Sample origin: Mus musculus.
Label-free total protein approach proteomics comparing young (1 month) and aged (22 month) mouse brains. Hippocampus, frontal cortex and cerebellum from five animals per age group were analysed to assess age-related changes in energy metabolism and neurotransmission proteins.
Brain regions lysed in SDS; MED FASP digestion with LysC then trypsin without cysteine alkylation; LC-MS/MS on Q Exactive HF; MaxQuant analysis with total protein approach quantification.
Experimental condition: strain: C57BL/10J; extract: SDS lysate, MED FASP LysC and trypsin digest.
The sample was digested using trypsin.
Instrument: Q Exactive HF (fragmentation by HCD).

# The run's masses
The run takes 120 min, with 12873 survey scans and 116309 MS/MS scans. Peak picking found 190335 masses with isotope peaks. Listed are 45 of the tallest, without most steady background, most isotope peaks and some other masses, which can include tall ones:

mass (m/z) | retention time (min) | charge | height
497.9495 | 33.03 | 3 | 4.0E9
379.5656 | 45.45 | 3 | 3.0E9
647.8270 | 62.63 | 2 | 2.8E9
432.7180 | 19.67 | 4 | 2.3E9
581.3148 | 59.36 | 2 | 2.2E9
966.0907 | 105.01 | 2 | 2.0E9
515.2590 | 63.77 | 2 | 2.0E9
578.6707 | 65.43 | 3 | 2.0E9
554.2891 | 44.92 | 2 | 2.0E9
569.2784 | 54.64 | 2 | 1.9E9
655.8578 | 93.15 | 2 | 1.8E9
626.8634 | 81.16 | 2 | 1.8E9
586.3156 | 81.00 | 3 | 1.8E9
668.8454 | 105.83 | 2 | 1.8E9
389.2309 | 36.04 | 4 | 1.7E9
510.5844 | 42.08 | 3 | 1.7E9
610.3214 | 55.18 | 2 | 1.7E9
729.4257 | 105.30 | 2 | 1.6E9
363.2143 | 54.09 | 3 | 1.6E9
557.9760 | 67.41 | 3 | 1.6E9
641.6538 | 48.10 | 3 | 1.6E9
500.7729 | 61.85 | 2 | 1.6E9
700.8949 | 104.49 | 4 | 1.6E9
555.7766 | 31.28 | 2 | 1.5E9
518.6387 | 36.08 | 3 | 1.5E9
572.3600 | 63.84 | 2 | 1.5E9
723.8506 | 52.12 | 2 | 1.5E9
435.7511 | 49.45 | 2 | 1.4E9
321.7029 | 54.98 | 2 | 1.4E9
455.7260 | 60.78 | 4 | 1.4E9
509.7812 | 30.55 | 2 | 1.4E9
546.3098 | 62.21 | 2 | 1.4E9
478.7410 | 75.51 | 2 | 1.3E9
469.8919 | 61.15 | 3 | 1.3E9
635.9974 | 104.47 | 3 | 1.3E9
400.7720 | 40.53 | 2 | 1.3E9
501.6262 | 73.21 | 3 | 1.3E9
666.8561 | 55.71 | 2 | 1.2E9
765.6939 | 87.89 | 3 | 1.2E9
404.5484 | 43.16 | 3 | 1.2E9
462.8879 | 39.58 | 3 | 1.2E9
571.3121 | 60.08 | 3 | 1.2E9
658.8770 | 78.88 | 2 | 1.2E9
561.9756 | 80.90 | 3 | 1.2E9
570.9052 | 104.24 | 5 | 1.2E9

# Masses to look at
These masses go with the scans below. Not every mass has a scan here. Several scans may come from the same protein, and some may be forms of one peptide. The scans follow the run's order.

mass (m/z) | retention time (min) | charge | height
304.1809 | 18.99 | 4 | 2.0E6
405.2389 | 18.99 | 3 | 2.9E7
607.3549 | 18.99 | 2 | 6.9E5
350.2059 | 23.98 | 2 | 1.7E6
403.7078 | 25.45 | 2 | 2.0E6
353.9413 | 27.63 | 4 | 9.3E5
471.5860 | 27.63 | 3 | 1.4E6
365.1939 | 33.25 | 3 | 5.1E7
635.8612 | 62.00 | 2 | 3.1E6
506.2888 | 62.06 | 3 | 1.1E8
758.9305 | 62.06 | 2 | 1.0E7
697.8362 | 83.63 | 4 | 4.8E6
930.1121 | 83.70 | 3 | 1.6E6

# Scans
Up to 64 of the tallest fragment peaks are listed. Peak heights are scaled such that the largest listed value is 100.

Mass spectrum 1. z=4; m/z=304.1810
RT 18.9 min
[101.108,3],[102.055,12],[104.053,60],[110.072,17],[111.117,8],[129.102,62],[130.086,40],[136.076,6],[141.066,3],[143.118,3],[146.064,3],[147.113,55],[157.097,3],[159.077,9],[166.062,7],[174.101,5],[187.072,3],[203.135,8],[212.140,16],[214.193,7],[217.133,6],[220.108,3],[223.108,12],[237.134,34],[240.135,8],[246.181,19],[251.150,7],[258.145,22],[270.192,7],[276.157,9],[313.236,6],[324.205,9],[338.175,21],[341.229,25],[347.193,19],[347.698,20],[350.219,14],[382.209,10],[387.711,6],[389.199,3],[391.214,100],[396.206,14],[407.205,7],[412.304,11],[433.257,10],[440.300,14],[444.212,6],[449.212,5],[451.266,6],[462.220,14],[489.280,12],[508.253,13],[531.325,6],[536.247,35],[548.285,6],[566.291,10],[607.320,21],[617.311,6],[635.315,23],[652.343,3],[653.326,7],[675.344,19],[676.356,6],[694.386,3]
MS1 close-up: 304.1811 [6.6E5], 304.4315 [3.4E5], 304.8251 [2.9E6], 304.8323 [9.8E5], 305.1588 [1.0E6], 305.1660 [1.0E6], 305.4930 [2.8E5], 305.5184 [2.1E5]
Best candidate: RIAVVGEGREK (99%)
From: WD repeat-containing protein 1 (Wdr1, O88342)
Fragment assignments: 147.113 y1, 276.157 y2, 489.280 y4, 675.344 y6, 338.175 y6++, 387.711 y7++, 270.192 b2, 341.229 b3, 440.300 b4, 129.102 y1-H2O, 130.086 y1-NH3, 258.145 y2-H2O, 324.205 b3-NH3, 212.140 b4-NH3++, 313.236 a3, 412.304 a4, 101.108 Imm-K, 102.055 Imm-E
Probably mixed in: VHLTDAEK, 3+, precursor 304.83. Ions: 237.134 b2, 347.193 y3, 350.219 b3, 451.266 b4, 462.220 y4, 566.291 b5, 676.356 y6

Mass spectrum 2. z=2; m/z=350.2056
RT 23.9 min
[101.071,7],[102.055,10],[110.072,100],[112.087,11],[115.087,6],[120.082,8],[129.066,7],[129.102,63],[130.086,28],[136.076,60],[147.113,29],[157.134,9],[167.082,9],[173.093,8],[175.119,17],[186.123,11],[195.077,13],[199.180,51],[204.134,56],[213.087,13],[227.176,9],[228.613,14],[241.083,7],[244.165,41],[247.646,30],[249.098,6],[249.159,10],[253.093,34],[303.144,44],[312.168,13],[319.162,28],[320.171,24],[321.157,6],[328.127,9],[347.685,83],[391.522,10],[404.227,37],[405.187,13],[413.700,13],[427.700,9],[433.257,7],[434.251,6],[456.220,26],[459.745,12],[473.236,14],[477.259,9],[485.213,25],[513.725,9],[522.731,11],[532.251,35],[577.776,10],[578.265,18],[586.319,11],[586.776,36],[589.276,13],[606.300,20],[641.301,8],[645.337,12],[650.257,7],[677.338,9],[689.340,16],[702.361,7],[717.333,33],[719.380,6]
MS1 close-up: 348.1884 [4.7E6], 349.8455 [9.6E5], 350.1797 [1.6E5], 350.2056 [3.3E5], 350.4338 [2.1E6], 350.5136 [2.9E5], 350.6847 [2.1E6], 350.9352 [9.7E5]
Best candidate: ILGGDPK (60%) or none of these (40%)
From: WD repeat-containing protein 1 (Wdr1, O88342), if the peptide is right
Fragment assignments: 147.113 y1, 244.165 y2, 473.236 y5, 586.319 y6, 227.176 b2, 129.102 y1-H2O, 130.086 y1-NH3, 199.180 a2

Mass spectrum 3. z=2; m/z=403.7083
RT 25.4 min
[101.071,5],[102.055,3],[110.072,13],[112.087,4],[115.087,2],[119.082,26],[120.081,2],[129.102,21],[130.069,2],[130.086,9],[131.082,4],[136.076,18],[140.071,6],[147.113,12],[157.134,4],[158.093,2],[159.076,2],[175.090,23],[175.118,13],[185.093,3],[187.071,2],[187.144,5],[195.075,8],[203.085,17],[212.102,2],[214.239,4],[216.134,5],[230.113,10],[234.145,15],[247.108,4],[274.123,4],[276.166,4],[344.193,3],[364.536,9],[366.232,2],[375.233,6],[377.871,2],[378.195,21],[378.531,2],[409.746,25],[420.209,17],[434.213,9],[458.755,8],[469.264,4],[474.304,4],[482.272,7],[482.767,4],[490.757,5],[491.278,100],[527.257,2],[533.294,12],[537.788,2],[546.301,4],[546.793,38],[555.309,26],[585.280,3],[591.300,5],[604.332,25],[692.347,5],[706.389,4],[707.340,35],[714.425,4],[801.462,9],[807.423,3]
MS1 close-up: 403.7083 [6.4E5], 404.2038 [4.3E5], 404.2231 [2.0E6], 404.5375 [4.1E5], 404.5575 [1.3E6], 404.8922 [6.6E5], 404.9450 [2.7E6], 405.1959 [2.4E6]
Best candidate: VCALGESK (99%)
From: WD repeat-containing protein 1 (Wdr1, O88342)
Fragment assignments: 147.113 y1, 234.145 y2, 420.209 y4, 533.294 y5, 604.332 y6, 707.340 y7, 203.085 b2, 274.123 b3, 129.102 y1-H2O, 130.086 y1-NH3, 216.134 y2-H2O, 175.090 a2, 102.055 Imm-E

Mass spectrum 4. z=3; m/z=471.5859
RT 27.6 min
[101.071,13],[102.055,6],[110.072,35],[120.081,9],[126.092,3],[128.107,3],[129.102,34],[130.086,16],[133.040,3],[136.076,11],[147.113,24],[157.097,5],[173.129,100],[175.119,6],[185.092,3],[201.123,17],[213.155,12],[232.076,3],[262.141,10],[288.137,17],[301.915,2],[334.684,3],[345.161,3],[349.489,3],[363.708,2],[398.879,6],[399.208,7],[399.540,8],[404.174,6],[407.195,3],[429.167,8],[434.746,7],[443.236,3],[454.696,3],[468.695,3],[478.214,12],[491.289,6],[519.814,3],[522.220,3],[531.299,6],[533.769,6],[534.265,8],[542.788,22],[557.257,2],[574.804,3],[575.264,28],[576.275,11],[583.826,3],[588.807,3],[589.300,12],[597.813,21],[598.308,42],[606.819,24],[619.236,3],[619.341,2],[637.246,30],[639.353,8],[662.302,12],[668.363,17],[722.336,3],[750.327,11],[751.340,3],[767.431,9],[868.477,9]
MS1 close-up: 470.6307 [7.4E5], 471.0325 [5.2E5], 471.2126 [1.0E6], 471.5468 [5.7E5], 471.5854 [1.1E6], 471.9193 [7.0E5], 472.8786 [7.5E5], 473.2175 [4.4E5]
Best candidate: SIQCLTVHRNGGK (99%)
From: WD repeat-containing protein 1 (Wdr1, O88342)
Fragment assignments: 147.113 y1, 531.299 y5, 668.363 y6, 334.684 y6++, 767.431 y7, 868.477 y8, 434.746 y8++, 491.289 y9++, 542.788 y10++, 606.819 y11++, 201.123 b2, 129.102 y1-H2O, 130.086 y1-NH3, 597.813 y11-H2O++, 598.308 y11-NH3++, 173.129 a2, 232.076 int QC, 345.161 int IQC, 101.071 Imm-Q, 110.072 Imm-H
Probably mixed in: KYDDDISPSEDK, 3+, precursor 471.21. Ions: 262.141 y2, 407.195 b3, 478.214 y4, 522.220 b4, 637.246 b5, 662.302 y6

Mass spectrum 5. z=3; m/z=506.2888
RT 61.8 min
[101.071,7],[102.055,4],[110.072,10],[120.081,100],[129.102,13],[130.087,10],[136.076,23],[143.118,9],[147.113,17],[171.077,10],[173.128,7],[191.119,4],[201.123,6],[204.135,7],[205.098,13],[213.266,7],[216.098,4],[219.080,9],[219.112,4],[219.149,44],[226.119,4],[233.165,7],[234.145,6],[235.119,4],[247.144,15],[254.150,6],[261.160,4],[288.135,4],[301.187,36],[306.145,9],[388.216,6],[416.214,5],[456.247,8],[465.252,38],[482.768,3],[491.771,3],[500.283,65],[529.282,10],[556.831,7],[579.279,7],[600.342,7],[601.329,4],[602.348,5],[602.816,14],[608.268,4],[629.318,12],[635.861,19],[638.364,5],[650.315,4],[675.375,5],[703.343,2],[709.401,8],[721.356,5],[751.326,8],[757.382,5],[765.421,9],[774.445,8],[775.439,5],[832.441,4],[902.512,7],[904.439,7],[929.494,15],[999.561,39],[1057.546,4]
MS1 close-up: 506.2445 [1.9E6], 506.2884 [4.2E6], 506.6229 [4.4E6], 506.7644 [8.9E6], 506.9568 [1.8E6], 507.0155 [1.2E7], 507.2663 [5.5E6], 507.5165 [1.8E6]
Best candidate: VFASLPQVERGVSK (99%)
From: WD repeat-containing protein 1 (Wdr1, O88342)
Fragment assignments: 147.113 y1, 234.145 y2, 675.375 y6, 774.445 y7, 902.512 y8, 999.561 y9, 500.283 y9++, 556.831 y10++, 600.342 y11++, 635.861 y12++, 709.401 y13++, 247.144 b2, 129.102 y1-H2O, 130.087 y1-NH3, 491.771 y9-NH3++, 219.149 a2, 173.128 int SL-CO, 191.119 int FA-CO, 201.123 int SL, 219.112 int FA, 226.119 int PQ, 288.135 int FAS-H2O, 306.145 int FAS, 101.071 Imm-Q, 102.055 Imm-E, 120.081 Imm-F

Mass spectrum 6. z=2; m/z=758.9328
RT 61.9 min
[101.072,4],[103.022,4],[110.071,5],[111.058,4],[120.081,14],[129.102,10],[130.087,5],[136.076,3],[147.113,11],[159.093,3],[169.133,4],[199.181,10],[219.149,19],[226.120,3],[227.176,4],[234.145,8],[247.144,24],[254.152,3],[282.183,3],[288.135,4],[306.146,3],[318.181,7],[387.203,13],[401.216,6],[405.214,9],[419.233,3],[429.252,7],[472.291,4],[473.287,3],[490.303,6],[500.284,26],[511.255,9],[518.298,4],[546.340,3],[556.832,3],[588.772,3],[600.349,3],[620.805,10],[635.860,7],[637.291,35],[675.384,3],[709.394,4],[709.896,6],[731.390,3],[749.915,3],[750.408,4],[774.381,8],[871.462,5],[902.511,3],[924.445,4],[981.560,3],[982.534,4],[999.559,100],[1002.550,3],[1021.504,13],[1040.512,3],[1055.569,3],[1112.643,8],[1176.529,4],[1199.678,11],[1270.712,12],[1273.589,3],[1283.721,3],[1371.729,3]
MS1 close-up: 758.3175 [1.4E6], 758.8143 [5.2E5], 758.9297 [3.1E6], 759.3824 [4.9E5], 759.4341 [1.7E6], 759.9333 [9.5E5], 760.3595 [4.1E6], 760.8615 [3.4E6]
Same neutral mass as scan 5, in a different charge state and at about the same time. Shared peaks include that scan's y2, y6, y8, y9, y9++, y10++, y12++ and y13++.
Best candidate: VFASLPQVERGVSK (99%)
From: WD repeat-containing protein 1 (Wdr1, O88342)
Fragment assignments: 147.113 y1, 234.145 y2, 546.340 y5, 675.384 y6, 902.511 y8, 999.559 y9, 500.284 y9++, 1112.643 y10, 556.832 y10++, 1199.678 y11, 1270.712 y12, 635.860 y12++, 709.394 y13++, 247.144 b2, 318.181 b3, 405.214 b4, 518.298 b5, 1283.721 b12, 129.102 y1-H2O, 130.087 y1-NH3, 982.534 y9-NH3, 387.203 b4-H2O, 219.149 a2, 490.303 a5, 750.408 prec-NH3++, 226.120 int PQ, 288.135 int FAS-H2O, 306.146 int FAS, 419.233 int FASL, 101.072 Imm-Q, 120.081 Imm-F, 709.896 y13++ isotope

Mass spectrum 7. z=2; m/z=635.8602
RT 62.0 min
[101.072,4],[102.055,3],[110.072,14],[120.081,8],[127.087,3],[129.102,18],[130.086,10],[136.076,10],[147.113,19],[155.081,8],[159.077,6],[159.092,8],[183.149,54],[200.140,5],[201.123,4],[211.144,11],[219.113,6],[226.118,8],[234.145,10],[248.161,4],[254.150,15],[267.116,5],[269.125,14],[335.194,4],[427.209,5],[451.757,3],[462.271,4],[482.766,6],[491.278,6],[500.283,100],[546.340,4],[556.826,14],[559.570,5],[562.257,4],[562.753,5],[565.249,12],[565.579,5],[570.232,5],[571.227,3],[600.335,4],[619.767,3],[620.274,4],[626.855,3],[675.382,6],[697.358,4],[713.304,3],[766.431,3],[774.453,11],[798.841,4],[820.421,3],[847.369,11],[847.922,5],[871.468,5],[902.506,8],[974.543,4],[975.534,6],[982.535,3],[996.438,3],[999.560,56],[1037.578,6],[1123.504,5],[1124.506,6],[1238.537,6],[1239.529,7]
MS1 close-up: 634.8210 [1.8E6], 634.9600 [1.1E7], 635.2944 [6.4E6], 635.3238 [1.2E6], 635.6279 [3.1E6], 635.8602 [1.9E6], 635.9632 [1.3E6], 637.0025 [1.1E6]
Relative to scan 5, the neutral mass is about 246.14 Da lighter. Recurring here: that scan's y1, y2, y6, y7, y8, y9, y9++ and y10++.
Best candidate: ASLPQVERGVSK (99%)
From: WD repeat-containing protein 1 (Wdr1, O88342)
Fragment assignments: 147.113 y1, 234.145 y2, 546.340 y5, 675.382 y6, 774.453 y7, 902.506 y8, 451.757 y8++, 999.560 y9, 500.283 y9++, 556.826 y10++, 159.077 b2, 1037.578 b10, 129.102 y1-H2O, 130.086 y1-NH3, 982.535 y9-NH3, 491.278 y9-H2O++, 254.150 b3-H2O, 626.855 prec-H2O++, 183.149 int LP-CO, 201.123 int SL, 211.144 int LP, 226.118 int PQ, 101.072 Imm-Q, 102.055 Imm-E

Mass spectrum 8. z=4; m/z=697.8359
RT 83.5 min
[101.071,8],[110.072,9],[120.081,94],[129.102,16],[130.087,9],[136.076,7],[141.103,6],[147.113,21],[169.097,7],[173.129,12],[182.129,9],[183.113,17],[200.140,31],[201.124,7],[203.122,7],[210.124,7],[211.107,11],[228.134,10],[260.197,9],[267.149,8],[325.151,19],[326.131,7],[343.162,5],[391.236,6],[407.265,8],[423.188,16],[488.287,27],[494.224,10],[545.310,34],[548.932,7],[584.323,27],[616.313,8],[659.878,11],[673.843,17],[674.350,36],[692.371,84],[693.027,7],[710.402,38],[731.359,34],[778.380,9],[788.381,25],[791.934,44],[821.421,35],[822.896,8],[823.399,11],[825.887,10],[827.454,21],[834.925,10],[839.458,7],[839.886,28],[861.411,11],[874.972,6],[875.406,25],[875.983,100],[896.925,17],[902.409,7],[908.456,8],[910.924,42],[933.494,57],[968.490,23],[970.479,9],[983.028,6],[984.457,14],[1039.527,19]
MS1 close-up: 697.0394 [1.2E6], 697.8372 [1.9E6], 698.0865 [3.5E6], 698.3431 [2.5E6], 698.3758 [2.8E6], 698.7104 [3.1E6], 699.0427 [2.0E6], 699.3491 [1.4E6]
Best candidate: QTRPYRLATGSDDNCAAFFEGPPFK (99%)
From: WD repeat-containing protein 1 (Wdr1, O88342)
Fragment assignments: 147.113 y1, 391.236 y3, 488.287 y4, 545.310 y5, 674.350 y6, 821.421 y7, 968.490 y8, 1039.527 y9, 673.843 b12++, 731.359 b13++, 788.381 b14++, 839.886 b15++, 875.406 b16++, 910.924 b17++, 984.457 b18++, 129.102 y1-H2O, 130.087 y1-NH3, 902.409 b17-NH3++, 101.071 a1, 120.081 Imm-F, 136.076 Imm-Y

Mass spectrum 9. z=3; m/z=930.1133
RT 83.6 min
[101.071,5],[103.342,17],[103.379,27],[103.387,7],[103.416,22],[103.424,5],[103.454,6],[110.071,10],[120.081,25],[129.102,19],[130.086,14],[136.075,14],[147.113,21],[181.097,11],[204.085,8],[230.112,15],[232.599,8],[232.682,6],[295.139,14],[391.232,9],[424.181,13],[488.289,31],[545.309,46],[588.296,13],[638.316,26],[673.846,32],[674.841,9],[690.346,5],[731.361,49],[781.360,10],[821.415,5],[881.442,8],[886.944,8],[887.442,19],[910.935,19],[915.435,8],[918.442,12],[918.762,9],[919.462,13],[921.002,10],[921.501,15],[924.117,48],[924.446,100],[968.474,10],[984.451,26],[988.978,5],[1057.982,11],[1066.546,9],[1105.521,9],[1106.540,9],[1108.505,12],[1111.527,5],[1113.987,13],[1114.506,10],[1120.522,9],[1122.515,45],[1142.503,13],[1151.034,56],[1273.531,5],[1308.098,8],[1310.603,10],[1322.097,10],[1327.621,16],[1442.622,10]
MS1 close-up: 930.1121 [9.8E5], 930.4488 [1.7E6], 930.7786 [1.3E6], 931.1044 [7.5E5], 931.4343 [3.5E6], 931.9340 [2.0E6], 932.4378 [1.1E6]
The same neutral mass as scan 8, at another charge and at about the same time. Shared peaks include scan 8's b17++, b18++, y1, y3, y4, y5, y7 and y8.
Best candidate: QTRPYRLATGSDDNCAAFFEGPPFK (90%)
From: WD repeat-containing protein 1 (Wdr1, O88342)
Fragment assignments: 147.113 y1, 391.232 y3, 488.289 y4, 545.309 y5, 821.415 y7, 968.474 y8, 1327.621 y12, 1442.622 y13, 230.112 b2, 673.846 b12++, 731.361 b13++, 910.935 b17++, 984.451 b18++, 1057.982 b19++, 1122.515 b20++, 1151.034 b21++, 129.102 y1-H2O, 130.086 y1-NH3, 1310.603 y12-NH3, 1322.097 y24-NH3++, 1113.987 b20-NH3++, 1142.503 b21-NH3++, 101.071 a1, 924.117 prec-H2O+++, 924.446 prec-NH3+++, 120.081 Imm-F, 136.075 Imm-Y

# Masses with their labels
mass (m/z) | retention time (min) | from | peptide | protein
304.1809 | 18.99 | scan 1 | RIAVVGEGREK | Wdr1
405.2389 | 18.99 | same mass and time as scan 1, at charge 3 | RIAVVGEGREK | Wdr1
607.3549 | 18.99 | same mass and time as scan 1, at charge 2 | RIAVVGEGREK | Wdr1
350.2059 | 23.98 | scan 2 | ILGGDPK (uncertain) | Wdr1, if the peptide is right
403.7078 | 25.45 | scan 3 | VCALGESK | Wdr1
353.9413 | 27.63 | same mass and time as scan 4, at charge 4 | SIQCLTVHRNGGK | Wdr1
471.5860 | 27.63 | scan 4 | SIQCLTVHRNGGK | Wdr1
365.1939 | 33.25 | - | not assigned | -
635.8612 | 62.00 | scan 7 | ASLPQVERGVSK | Wdr1
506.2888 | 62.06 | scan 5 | VFASLPQVERGVSK | Wdr1
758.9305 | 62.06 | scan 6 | VFASLPQVERGVSK | Wdr1
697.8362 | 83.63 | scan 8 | QTRPYRLATGSDDNCAAFFEGPPFK | Wdr1
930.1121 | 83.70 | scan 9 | QTRPYRLATGSDDNCAAFFEGPPFK | Wdr1

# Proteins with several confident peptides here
- Scans 1, 3, 4, 5, 6, 7, 8 and 9: 6 peptides of WD repeat-containing protein 1 (Wdr1, O88342). These scans cover residues 8-21, 116-126, 156-180, 224-231 and 322-334 of its 606 residues. Scan 2 may belong here too.